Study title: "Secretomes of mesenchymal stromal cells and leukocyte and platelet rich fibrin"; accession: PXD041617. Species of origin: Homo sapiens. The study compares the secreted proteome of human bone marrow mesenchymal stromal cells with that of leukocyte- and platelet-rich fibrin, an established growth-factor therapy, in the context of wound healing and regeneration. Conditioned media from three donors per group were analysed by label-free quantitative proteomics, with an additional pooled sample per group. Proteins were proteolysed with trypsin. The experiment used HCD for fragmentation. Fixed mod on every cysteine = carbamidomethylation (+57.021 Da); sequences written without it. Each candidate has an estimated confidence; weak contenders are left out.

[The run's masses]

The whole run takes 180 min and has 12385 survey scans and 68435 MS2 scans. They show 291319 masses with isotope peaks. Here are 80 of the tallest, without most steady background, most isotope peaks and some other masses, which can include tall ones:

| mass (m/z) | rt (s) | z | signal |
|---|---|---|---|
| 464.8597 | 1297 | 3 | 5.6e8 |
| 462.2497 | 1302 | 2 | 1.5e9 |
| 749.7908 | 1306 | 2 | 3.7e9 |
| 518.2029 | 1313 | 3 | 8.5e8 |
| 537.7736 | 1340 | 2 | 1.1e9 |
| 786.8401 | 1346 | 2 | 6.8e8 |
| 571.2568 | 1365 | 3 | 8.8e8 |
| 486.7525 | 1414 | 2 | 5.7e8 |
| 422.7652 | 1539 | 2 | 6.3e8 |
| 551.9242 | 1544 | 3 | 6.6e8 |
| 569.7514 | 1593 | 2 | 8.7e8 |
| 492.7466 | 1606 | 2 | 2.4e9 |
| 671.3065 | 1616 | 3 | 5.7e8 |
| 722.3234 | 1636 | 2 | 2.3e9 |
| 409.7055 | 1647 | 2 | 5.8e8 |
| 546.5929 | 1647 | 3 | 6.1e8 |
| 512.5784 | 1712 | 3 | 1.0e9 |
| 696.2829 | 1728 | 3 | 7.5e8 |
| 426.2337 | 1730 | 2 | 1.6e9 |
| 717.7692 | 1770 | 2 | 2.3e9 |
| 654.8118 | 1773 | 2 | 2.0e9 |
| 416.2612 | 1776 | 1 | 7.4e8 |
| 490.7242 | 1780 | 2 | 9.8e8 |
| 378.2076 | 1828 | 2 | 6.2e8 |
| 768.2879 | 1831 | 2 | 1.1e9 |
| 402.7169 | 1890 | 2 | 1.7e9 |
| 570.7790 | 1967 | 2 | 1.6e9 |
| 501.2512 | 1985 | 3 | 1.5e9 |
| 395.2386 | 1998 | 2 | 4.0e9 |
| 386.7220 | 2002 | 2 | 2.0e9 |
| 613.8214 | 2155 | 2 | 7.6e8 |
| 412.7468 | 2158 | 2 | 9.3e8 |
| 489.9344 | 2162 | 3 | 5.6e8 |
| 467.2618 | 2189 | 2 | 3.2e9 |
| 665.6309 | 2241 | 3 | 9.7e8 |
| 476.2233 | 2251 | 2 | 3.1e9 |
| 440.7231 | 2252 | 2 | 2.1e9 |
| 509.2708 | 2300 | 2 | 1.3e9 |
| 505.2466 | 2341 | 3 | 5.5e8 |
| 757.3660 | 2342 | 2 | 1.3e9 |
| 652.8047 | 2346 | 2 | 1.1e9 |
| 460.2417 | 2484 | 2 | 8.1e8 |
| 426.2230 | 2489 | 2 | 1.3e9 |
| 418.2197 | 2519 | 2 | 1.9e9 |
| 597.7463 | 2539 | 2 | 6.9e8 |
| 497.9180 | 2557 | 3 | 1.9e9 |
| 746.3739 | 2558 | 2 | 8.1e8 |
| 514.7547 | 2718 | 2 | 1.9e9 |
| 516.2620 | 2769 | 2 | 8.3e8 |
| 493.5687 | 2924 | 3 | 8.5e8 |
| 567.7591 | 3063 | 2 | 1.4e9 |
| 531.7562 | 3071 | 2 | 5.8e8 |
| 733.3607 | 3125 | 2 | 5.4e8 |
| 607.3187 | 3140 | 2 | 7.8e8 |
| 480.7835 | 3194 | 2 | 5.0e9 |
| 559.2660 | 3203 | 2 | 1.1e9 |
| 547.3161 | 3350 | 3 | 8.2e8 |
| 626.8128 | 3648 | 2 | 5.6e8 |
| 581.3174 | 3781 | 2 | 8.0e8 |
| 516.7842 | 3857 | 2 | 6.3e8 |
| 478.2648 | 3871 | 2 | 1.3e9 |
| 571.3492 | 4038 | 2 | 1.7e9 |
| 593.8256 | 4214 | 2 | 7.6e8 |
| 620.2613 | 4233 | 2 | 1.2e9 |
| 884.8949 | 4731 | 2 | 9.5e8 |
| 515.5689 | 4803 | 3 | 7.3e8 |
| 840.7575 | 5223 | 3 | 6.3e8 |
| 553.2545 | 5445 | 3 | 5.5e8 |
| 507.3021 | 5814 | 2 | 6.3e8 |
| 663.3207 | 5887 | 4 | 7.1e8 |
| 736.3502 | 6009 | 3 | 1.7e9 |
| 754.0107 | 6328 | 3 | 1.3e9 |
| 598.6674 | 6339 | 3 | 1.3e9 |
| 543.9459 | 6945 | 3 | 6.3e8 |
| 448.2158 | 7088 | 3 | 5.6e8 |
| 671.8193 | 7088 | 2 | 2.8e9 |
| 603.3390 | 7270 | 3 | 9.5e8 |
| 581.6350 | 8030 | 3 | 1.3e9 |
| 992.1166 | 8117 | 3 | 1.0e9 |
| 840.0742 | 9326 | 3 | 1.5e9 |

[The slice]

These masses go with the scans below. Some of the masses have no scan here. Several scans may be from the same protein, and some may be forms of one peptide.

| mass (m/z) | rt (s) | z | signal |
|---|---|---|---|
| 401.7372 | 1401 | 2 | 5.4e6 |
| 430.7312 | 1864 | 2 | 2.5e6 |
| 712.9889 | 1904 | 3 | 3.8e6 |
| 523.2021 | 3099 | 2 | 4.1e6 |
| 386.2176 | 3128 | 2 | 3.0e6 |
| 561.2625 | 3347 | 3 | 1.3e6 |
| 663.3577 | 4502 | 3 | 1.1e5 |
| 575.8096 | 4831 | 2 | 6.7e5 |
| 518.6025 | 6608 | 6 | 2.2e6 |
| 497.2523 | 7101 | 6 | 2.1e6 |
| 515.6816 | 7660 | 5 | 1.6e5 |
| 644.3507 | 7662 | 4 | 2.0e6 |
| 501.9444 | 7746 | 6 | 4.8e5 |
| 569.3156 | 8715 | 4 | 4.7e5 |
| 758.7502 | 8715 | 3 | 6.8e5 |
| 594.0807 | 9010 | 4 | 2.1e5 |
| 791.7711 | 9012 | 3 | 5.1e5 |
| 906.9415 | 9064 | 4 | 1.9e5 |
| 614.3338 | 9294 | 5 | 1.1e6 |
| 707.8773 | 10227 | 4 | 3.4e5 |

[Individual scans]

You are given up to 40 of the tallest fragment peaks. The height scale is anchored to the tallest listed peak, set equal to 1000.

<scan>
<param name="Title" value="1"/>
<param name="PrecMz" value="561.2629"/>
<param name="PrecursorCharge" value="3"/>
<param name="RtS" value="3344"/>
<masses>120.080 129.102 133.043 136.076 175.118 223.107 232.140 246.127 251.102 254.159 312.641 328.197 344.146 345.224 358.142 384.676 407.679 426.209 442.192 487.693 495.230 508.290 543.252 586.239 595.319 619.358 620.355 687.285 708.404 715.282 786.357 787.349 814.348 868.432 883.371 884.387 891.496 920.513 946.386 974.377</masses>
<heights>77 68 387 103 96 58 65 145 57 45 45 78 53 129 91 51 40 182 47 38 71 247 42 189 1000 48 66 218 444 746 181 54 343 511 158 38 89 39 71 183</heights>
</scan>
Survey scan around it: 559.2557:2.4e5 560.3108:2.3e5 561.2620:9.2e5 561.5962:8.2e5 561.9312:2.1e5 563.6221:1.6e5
Interpreted peaks:
133.043 imm C(cam)
136.076 imm Y
175.118 y1
223.107 internal SY-CO
232.140 y2
251.102 internal SY
254.159 b2
328.197 y3-NH3
345.224 y3
358.142 b6^2+
407.679 b7^2+
426.209 b4
487.693 b8^2+
508.290 y4
586.239 b5
595.319 y5
687.285 a6
708.404 y6
715.282 b6
786.357 a7
814.348 b7
868.432 y7
946.386 a8
974.377 b8
Interpretation: RPGDCEVCISYLGR
Match confidence: 99%

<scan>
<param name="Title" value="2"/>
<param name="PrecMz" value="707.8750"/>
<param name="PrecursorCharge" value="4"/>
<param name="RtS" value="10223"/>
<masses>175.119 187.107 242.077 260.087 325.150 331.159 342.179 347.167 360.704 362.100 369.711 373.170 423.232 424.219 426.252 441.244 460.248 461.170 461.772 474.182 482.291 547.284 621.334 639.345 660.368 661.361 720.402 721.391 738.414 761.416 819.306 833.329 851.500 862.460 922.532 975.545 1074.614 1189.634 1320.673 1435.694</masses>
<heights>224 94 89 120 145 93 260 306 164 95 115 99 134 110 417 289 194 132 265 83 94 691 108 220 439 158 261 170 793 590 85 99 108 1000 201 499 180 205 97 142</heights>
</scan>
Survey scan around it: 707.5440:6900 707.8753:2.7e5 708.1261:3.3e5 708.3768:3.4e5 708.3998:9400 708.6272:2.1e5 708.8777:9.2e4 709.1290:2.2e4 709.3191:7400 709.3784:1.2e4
Interpreted peaks:
175.119 y1
242.077 internal GSD-H2O
260.087 internal GSD
325.150 b3-NH3
342.179 b3
347.167 y3
362.100 internal DMD
373.170 internal LGSD
423.232 b4-H2O
424.219 b4-NH3
441.244 b4
460.248 y4
461.170 internal DVDM
547.284 y5
621.334 b6-H2O
639.345 b6
660.368 y6
720.402 b7-H2O
721.391 b7-NH3
738.414 b7
761.416 y7
851.500 b8
862.460 y8
922.532 b9
975.545 y9
1074.614 y10
1189.634 y11
1320.673 y12
1435.694 y13
Interpretation: QNVVPTVLALGSDVDMDVLTTLSLGDR
Match confidence: 99%

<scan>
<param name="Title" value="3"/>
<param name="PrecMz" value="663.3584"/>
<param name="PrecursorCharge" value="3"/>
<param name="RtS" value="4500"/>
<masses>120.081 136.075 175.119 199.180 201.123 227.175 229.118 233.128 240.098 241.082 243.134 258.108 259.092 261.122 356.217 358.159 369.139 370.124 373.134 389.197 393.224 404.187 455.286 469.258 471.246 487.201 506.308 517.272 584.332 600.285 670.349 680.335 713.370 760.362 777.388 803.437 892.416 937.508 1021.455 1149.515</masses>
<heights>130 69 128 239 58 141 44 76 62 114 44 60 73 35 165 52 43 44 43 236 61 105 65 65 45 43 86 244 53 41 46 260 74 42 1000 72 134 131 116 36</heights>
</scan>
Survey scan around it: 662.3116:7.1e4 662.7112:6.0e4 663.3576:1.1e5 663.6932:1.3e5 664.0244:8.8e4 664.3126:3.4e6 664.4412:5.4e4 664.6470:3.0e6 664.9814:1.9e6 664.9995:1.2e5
Interpreted peaks:
120.081 imm F
393.224 b4
469.258 y9^2+
506.308 b5
517.272 b10-H2O^2+
670.349 y6
803.437 b8
937.508 y9
Interpretation: LAAHLPAEFTPAVHASLDK
Match confidence: 90%

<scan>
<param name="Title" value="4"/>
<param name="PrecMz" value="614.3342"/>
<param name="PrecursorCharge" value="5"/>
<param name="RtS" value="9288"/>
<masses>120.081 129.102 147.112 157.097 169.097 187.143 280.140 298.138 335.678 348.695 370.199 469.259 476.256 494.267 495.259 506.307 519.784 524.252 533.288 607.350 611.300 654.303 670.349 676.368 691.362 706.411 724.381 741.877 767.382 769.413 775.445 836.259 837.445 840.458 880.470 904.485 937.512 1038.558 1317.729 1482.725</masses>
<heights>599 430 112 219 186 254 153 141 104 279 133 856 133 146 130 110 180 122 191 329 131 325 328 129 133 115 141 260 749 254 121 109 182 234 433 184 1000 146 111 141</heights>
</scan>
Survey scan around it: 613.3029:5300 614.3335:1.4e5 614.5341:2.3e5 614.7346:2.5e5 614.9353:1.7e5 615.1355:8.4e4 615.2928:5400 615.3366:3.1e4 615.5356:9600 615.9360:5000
Against scan 3, the neutral mass is about 1079.58 Da heavier. The peaks in common include that scan's y6, y9 and y9^2+.
Interpreted peaks:
120.081 imm F
129.102 a1
147.112 y1
157.097 b1
169.097 internal PA
280.140 internal AAH
298.138 internal PAE
335.678 y6^2+
469.259 y9^2+
476.256 b4-H2O
494.267 b4
519.784 y10^2+
533.288 y5
654.303 b5
670.349 y6
741.877 y14^2+
767.382 b6
769.413 y7
840.458 y8
880.470 b7
904.485 y25^3+
937.512 y9
1038.558 y10
1317.729 b12-H2O
Interpretation: (carb)-LLSHCLLVTLAAHLPAEFTPAVHASLDK
Match confidence: 90%

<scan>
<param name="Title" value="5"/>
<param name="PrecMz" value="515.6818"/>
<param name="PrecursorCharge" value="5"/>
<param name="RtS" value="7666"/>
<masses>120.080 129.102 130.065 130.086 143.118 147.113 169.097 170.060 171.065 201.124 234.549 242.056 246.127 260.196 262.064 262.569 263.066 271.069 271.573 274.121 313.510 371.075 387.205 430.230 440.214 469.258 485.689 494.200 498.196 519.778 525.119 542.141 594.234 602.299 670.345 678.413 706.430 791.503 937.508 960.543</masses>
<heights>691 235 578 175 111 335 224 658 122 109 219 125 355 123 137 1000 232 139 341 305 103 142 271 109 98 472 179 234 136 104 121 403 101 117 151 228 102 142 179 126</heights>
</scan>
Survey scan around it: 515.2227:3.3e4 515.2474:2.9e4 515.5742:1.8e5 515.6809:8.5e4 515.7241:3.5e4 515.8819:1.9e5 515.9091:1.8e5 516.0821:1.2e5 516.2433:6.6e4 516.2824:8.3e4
Compared with scan 3, this peptide measures about 586.32 Da heavier. The peaks in common include that scan's y6, y9 and y9^2+.
Interpreted peaks:
120.080 imm F
129.102 y1-H2O
130.086 y1-NH3
147.113 y1
246.127 a2
274.121 b2
387.205 b3
469.258 y9^2+
519.778 y10^2+
670.345 y6
937.508 y9
Interpretation: CLLVTLAAHLPAEFTPAVHASLDK
Match confidence: 90%

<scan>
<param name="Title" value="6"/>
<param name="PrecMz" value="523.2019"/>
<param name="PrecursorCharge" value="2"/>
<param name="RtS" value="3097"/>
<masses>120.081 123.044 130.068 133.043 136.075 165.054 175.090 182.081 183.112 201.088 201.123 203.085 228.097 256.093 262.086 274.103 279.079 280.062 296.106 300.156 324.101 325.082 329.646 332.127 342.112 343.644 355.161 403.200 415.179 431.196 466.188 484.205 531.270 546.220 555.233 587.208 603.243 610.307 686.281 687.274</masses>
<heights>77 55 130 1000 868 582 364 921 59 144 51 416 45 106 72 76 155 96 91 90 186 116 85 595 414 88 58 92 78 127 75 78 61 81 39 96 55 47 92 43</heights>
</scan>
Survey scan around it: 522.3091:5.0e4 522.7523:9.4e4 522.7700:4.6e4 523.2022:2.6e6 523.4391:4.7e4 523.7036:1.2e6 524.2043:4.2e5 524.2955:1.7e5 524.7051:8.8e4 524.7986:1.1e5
Interpreted peaks:
133.043 imm C(cam)
136.075 imm Y
175.090 a2
182.081 y1
201.088 internal AE
203.085 b2
256.093 internal DGT-H2O
262.086 internal TC
274.103 internal DGT
300.156 internal AEV
324.101 y2-H2O
332.127 b3
342.112 y2
403.200 a4
415.179 internal AEVD
431.196 b4
546.220 b5
603.243 b6
686.281 b7-H2O
Interpretation: MAEVDGTCY
Match confidence: 99%

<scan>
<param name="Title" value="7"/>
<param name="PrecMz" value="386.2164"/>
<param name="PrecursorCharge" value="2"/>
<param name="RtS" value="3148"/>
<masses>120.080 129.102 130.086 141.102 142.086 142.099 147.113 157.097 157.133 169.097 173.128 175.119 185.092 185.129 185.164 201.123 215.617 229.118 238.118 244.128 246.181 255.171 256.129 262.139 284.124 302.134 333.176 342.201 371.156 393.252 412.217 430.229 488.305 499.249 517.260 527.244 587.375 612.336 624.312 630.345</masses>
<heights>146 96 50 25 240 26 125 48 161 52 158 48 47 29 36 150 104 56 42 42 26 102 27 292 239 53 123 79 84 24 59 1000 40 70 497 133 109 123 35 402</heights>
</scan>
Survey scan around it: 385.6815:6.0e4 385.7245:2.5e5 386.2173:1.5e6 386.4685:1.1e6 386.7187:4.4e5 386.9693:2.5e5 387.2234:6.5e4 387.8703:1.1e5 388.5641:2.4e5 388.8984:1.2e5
Interpreted peaks:
129.102 y1-H2O
130.086 y1-NH3
141.102 internal PA-CO
142.086 b1
147.113 y1
157.097 internal SP-CO
169.097 internal PA
173.128 internal LS-CO
185.092 internal SP
201.123 internal LS
215.617 y4^2+
238.118 internal SPA-H2O
244.128 y2-H2O
255.171 b2
256.129 internal SPA
262.139 y2
284.124 internal PAD
333.176 y3
342.201 b3
371.156 internal SPAD
412.217 y4-H2O
430.229 y4
499.249 y5-H2O
517.260 y5
612.336 y6-H2O
630.345 y6
Interpretation: (ac)-VLSPADK
Match confidence: 99%

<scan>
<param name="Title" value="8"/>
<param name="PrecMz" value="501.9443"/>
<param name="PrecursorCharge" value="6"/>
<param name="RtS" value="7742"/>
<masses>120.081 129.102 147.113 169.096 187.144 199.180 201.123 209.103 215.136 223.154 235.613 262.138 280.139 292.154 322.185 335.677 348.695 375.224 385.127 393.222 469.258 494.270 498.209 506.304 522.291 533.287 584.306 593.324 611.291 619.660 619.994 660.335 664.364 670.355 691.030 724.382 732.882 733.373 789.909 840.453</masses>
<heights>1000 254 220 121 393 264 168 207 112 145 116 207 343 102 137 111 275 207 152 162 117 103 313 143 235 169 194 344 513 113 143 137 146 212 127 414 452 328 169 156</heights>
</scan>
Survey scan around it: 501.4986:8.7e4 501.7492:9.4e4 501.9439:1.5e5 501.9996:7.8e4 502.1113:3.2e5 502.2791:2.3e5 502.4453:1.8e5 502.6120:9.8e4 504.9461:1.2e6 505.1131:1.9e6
Interpreted peaks:
120.081 imm F
129.102 y1-H2O
147.113 y1
169.096 internal PA
187.144 internal TL-CO
199.180 a2
201.123 internal LS
209.103 internal AH
215.136 internal TL
262.138 y2
280.139 internal AAH
322.185 internal AHL
335.677 y6^2+
375.224 y3
385.127 internal SHC
393.222 internal LAAH
469.258 y9^2+
498.209 internal LSHC
533.287 y5
584.306 y11^2+
611.291 b5
619.660 y18^3+
619.994 y18^3+ 13C
670.355 y6
691.030 y20^3+
724.382 b6
732.882 y14^2+
840.453 y8
Interpretation: LLSHCLLVTLAAHLPAEFT(-h2o)PAVHASLDK
Match confidence: 30%
Also possible: LLSHCLLVTLAAHLPAE(-h2o)FTPAVHASLDK - 5%; anything else - 65%
The peaks do not settle the modification site.

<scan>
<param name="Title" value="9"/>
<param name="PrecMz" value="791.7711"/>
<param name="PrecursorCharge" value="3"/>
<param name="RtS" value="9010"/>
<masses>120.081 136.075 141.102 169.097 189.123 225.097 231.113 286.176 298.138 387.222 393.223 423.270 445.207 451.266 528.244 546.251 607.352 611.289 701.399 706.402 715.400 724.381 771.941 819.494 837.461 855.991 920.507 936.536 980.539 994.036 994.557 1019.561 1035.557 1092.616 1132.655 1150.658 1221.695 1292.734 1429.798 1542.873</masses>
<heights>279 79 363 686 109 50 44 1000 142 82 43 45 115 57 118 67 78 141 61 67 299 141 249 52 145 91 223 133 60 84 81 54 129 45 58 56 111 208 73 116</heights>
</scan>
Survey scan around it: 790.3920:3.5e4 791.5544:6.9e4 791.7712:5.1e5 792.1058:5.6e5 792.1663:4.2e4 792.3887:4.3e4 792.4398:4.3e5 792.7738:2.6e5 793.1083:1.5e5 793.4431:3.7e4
Interpreted peaks:
120.081 imm F
141.102 internal PA-CO
169.097 internal PA
189.123 y2
225.097 internal SH
286.176 y3
298.138 internal PAE
387.222 y4
393.223 internal LAAH
423.270 a4
445.207 internal PAEF
451.266 b4
546.251 internal PAEFT
611.289 b5
706.402 b13-H2O^2+
715.400 b13^2+
724.381 b6
771.941 b14^2+
837.461 b7
855.991 b16^2+
920.507 b17^2+
936.536 b8
994.036 b18^2+
1019.561 b9-H2O
1035.557 b19-H2O^2+
1132.655 b10-H2O
1150.658 b10
1221.695 b11
1292.734 b12
1429.798 b13
1542.873 b14
Interpretation: LLSHCLLVTLAAHLPAEFTPAV
Match confidence: 99%

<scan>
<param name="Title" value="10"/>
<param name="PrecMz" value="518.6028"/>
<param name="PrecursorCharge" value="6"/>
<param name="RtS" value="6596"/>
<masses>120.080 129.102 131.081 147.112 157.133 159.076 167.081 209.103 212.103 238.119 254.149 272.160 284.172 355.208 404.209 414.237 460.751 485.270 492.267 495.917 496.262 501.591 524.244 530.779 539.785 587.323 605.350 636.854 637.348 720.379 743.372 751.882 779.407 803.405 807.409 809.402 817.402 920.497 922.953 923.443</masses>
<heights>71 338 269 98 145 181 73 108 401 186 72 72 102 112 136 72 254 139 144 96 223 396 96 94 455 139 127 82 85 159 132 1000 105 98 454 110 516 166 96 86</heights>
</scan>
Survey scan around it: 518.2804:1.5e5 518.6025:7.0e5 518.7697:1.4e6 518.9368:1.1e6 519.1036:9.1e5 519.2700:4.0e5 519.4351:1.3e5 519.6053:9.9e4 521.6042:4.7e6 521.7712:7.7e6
Interpreted peaks:
129.102 y1-H2O
131.081 internal SA-CO
147.112 y1
159.076 internal SA
209.103 internal AH
212.103 internal PN
254.149 internal ALS-H2O
272.160 internal ALS
284.172 y2
355.208 y3
404.209 y7^2+
414.237 b4
460.751 y8^2+
485.270 b5
492.267 y4
501.591 b15^3+
530.779 y10-H2O^2+
539.785 y10^2+
587.323 b12^2+
605.350 y5
636.854 b13^2+
720.379 y6
743.372 b15-NH3^2+
751.882 b15^2+
807.409 y7
809.402 y23^3+
817.402 b16^2+
920.497 y8
922.953 b18^2+
Interpretation: KVADALT(-h2o)NAVAHVDDMPNALSALSDLHAHK
Match confidence: 75%
Also possible: anything else - 25%

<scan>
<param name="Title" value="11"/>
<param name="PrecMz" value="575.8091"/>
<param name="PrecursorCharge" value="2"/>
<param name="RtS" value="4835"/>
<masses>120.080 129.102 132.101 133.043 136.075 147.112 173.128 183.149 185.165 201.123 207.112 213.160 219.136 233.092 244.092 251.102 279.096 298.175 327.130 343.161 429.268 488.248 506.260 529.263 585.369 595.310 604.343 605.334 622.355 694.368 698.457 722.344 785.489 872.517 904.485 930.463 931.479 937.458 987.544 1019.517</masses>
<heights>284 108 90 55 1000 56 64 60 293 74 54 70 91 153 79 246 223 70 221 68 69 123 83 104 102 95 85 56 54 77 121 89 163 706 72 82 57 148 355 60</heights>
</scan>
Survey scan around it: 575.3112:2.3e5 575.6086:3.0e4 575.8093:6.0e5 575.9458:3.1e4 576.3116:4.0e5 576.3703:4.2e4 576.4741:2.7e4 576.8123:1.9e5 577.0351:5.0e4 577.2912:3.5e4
Interpreted peaks:
132.101 y1
136.075 imm Y
201.123 y2-H2O
219.136 y2
251.102 a2
279.096 b2
298.175 internal PLS
429.268 y4
585.369 y5
698.457 y6
722.344 b6
785.489 y7
872.517 y8
987.544 y9
1019.517 b9
Interpretation: YDSSLRPLSI
Match confidence: 99%

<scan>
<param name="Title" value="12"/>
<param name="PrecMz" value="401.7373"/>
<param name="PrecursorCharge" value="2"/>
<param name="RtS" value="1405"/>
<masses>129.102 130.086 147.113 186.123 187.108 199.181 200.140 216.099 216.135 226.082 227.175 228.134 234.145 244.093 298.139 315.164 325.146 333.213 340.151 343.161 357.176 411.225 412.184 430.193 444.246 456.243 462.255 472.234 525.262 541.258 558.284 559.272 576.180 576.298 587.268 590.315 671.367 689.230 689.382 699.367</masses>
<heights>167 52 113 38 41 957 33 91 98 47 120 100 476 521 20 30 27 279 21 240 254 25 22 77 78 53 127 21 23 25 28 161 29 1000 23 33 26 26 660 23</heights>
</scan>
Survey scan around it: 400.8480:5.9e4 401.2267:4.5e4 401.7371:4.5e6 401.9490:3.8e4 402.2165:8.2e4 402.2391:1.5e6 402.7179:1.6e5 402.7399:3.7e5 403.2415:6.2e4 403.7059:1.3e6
Interpreted peaks:
129.102 y1-H2O
130.086 y1-NH3
147.113 y1
187.108 internal VS
199.181 a2
200.140 internal IN-CO
216.099 internal NE-CO
216.135 y2-H2O
226.082 internal NE-H2O
227.175 b2
228.134 internal IN
234.145 y2
244.093 internal NE
333.213 y3
343.161 internal NEV
357.176 internal INE
430.193 internal NEVS
444.246 y4-H2O
456.243 internal INEV
462.255 y4
558.284 y5-H2O
559.272 y5-NH3
576.298 y5
671.367 y6-H2O
689.382 y6
Interpretation: IINEVSK
Match confidence: 99%

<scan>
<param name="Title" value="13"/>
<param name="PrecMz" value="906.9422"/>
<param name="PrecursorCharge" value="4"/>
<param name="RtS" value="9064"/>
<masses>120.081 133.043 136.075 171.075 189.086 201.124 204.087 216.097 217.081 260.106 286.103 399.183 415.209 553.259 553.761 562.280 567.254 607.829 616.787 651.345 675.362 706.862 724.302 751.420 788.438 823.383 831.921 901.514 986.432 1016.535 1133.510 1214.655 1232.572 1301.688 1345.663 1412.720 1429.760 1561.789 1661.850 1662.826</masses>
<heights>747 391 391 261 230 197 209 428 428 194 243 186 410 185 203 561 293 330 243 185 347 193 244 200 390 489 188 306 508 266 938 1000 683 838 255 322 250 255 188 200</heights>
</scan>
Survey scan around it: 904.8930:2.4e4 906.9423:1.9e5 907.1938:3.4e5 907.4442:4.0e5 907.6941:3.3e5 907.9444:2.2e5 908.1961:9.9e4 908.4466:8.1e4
Interpreted peaks:
120.081 imm F
133.043 imm C(cam)
136.075 imm Y
189.086 a2
201.124 internal VT
216.097 internal QS
217.081 b2
260.106 internal MQ
415.209 y3
562.280 y4
567.254 b9^2+
607.829 y10^2+
616.787 b10^2+
651.345 y11^2+
675.362 y5
706.862 y12-NH3^2+
724.302 b6
788.438 y6
823.383 b7
986.432 b8
1133.510 b9
1214.655 y10
1232.572 b10
1301.688 y11
1345.663 b11
1412.720 y12-NH3
1429.760 y12
1661.850 y14
Interpretation: TDCPIHVYFVLDTSESVTMQSPTDILLFHMK
Match confidence: 99%

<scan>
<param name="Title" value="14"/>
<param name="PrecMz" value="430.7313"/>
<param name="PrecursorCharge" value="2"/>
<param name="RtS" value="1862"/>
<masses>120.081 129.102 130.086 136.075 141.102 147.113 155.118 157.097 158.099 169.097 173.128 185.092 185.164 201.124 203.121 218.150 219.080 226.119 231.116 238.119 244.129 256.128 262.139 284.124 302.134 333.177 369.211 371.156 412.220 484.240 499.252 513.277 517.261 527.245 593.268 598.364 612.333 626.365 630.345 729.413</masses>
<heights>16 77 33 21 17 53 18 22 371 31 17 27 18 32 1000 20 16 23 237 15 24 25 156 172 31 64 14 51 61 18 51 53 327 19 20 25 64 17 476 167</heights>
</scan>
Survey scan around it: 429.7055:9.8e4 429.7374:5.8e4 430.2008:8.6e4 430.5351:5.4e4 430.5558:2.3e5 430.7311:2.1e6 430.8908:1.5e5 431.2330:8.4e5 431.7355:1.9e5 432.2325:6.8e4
Relative to scan 7, this peptide measures about 89.03 Da heavier. Shared peaks include scan 7's y1, y2, y3, y5 and y6. Shifted by that mass: scan 7's b1 to 231.116 (b2 here).
Interpreted peaks:
129.102 y1-H2O
130.086 y1-NH3
141.102 internal PA-CO
147.113 y1
157.097 internal SP-CO
169.097 internal PA
173.128 internal LS-CO
185.092 internal SP
201.124 internal LS
203.121 a2
231.116 b2
238.119 internal SPA-H2O
244.129 y2-H2O
256.128 internal SPA
262.139 y2
284.124 internal PAD
333.177 y3
369.211 internal LSPA
371.156 internal SPAD
412.220 y4-H2O
499.252 y5-H2O
517.261 y5
612.333 y6-H2O
630.345 y6
729.413 y7
Interpretation: MVLSPADK
Match confidence: 99%

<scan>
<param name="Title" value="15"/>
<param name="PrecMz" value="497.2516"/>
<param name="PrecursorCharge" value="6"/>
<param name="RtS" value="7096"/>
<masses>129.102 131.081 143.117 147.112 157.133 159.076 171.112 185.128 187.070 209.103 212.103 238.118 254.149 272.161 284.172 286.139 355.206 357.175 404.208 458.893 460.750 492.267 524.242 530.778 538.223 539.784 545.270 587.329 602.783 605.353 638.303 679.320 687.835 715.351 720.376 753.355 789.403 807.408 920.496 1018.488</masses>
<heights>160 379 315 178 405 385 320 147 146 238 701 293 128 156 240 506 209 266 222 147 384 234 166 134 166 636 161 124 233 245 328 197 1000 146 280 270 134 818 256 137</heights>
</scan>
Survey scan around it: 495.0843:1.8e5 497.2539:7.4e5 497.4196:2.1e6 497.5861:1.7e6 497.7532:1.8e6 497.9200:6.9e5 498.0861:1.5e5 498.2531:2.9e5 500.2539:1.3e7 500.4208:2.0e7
Interpreted peaks:
129.102 y1-H2O
131.081 internal SA-CO
143.117 a2
147.112 y1
157.133 internal AL-CO
159.076 internal SA
171.112 b2
185.128 internal AL
187.070 internal AD
209.103 internal AH
212.103 internal PN
254.149 internal ALS-H2O
272.161 internal ALS
284.172 y2
286.139 b3
355.206 y3
357.175 b4
404.208 y7^2+
460.750 y8^2+
492.267 y4
530.778 y10-H2O^2+
539.784 y10^2+
605.353 y5
679.320 b14-NH3^2+
687.835 b14^2+
720.376 y6
753.355 b15^2+
789.403 y7-H2O
807.408 y7
920.496 y8
Interpretation: VADALT(-h2o)NAVAHVDDMPNALSALSDLHAHK
Match confidence: 35%
Also possible: VADALTNAVAHVD(-h2o)DMPNALSALSDLHAHK - 25%; VADALTNAVAHVDD(-h2o)MPNALSALSDLHAHK - 25%; anything else - 15%
The peaks do not settle the modification site.

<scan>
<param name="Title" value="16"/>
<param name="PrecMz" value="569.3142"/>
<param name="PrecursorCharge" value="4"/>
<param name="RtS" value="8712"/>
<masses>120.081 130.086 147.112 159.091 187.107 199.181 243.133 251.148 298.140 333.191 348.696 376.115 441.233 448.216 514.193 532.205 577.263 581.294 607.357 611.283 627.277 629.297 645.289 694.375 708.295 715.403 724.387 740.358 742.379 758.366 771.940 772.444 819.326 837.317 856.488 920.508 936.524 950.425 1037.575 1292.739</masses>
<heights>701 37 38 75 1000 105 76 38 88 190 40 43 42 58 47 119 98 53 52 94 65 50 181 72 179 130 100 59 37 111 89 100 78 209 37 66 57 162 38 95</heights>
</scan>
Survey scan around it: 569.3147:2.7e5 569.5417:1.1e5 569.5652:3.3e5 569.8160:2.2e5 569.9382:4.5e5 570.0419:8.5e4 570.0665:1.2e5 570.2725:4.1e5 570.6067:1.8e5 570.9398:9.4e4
Relative to scan 9, the neutral mass is about 99.06 Da lighter. Recurring here: scan 9's b6, b8, b12, b13^2+, b14^2+ and b17^2+. Moved by the same mass: scan 9's y3 to 187.107 (y2 here).
Interpreted peaks:
120.081 imm F
187.107 y2
199.181 a2
251.148 internal HL
298.140 internal PAE
715.403 b13^2+
724.387 b6
771.940 b14^2+
772.444 b14^2+ 13C
920.508 b17^2+
936.524 b8
1037.575 b9
1292.739 b12
Interpretation: LLSHCLLVTLAAHLPAEFTPA
Match confidence: 90%

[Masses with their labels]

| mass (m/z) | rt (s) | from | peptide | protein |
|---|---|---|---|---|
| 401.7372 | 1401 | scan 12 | IINEVSK | MANF |
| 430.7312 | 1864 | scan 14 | MVLSPADK | HBA1 (or a close relative) |
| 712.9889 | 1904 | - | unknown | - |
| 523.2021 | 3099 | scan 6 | MAEVDGTCY | IGHA1 |
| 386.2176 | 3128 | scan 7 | (ac)-VLSPADK | HBA1 (or a close relative) |
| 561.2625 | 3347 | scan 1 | RPGDCEVCISYLGR | MANF |
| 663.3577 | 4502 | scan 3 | LAAHLPAEFTPAVHASLDK | HBA1 (or a close relative) |
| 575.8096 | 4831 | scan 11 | YDSSLRPLSI | CA13 |
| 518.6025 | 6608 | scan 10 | KVADALT(-h2o)NAVAHVDDMPNALSALSDLHAHK (uncertain) | HBA1 (or a close relative), if the peptide is right |
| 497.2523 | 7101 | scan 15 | VADALT(-h2o)NAVAHVDDMPNALSALSDLHAHK (site uncertain) | HBA1 (or a close relative) |
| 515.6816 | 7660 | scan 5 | CLLVTLAAHLPAEFTPAVHASLDK | HBA1 (or a close relative) |
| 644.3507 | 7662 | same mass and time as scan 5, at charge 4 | CLLVTLAAHLPAEFTPAVHASLDK | HBA1 (or a close relative) |
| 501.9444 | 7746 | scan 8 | LLSHCLLVTLAAHLPAEFT(-h2o)PAVHASLDK (only a guess) | HBA1 (or a close relative), if the peptide is right |
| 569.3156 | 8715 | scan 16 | LLSHCLLVTLAAHLPAEFTPA | HBA1 (or a close relative) |
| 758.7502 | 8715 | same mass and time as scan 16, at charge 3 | LLSHCLLVTLAAHLPAEFTPA | HBA1 (or a close relative) |
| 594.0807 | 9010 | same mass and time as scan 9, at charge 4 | LLSHCLLVTLAAHLPAEFTPAV | HBA1 (or a close relative) |
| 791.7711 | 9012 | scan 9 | LLSHCLLVTLAAHLPAEFTPAV | HBA1 (or a close relative) |
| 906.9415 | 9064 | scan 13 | TDCPIHVYFVLDTSESVTMQSPTDILLFHMK | COL6A2 |
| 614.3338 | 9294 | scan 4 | (carb)-LLSHCLLVTLAAHLPAEFTPAVHASLDK | HBA1 (or a close relative) |
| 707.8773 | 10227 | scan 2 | QNVVPTVLALGSDVDMDVLTTLSLGDR | COL6A2 |

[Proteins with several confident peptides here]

- Scans 1 and 12: 2 peptides of Mesencephalic astrocyte-derived neurotrophic factor (MANF, P55145). These scans cover residues 26-39 and 88-94 of its 182 residues.
- Scans 2 and 13: 2 peptides of Collagen alpha-2(VI) chain (COL6A2, P12110). These scans cover residues 41-71 and 967-993 of its 1019 residues.
- Scans 3, 4, 5, 7, 9, 14, 15 and 16: 8 peptides of Hemoglobin subunit alpha (HBA1, P69905). These scans cover residues 1-8, 63-91 and 101-128 of its 142 residues. Scans 8 and 10 may belong here too.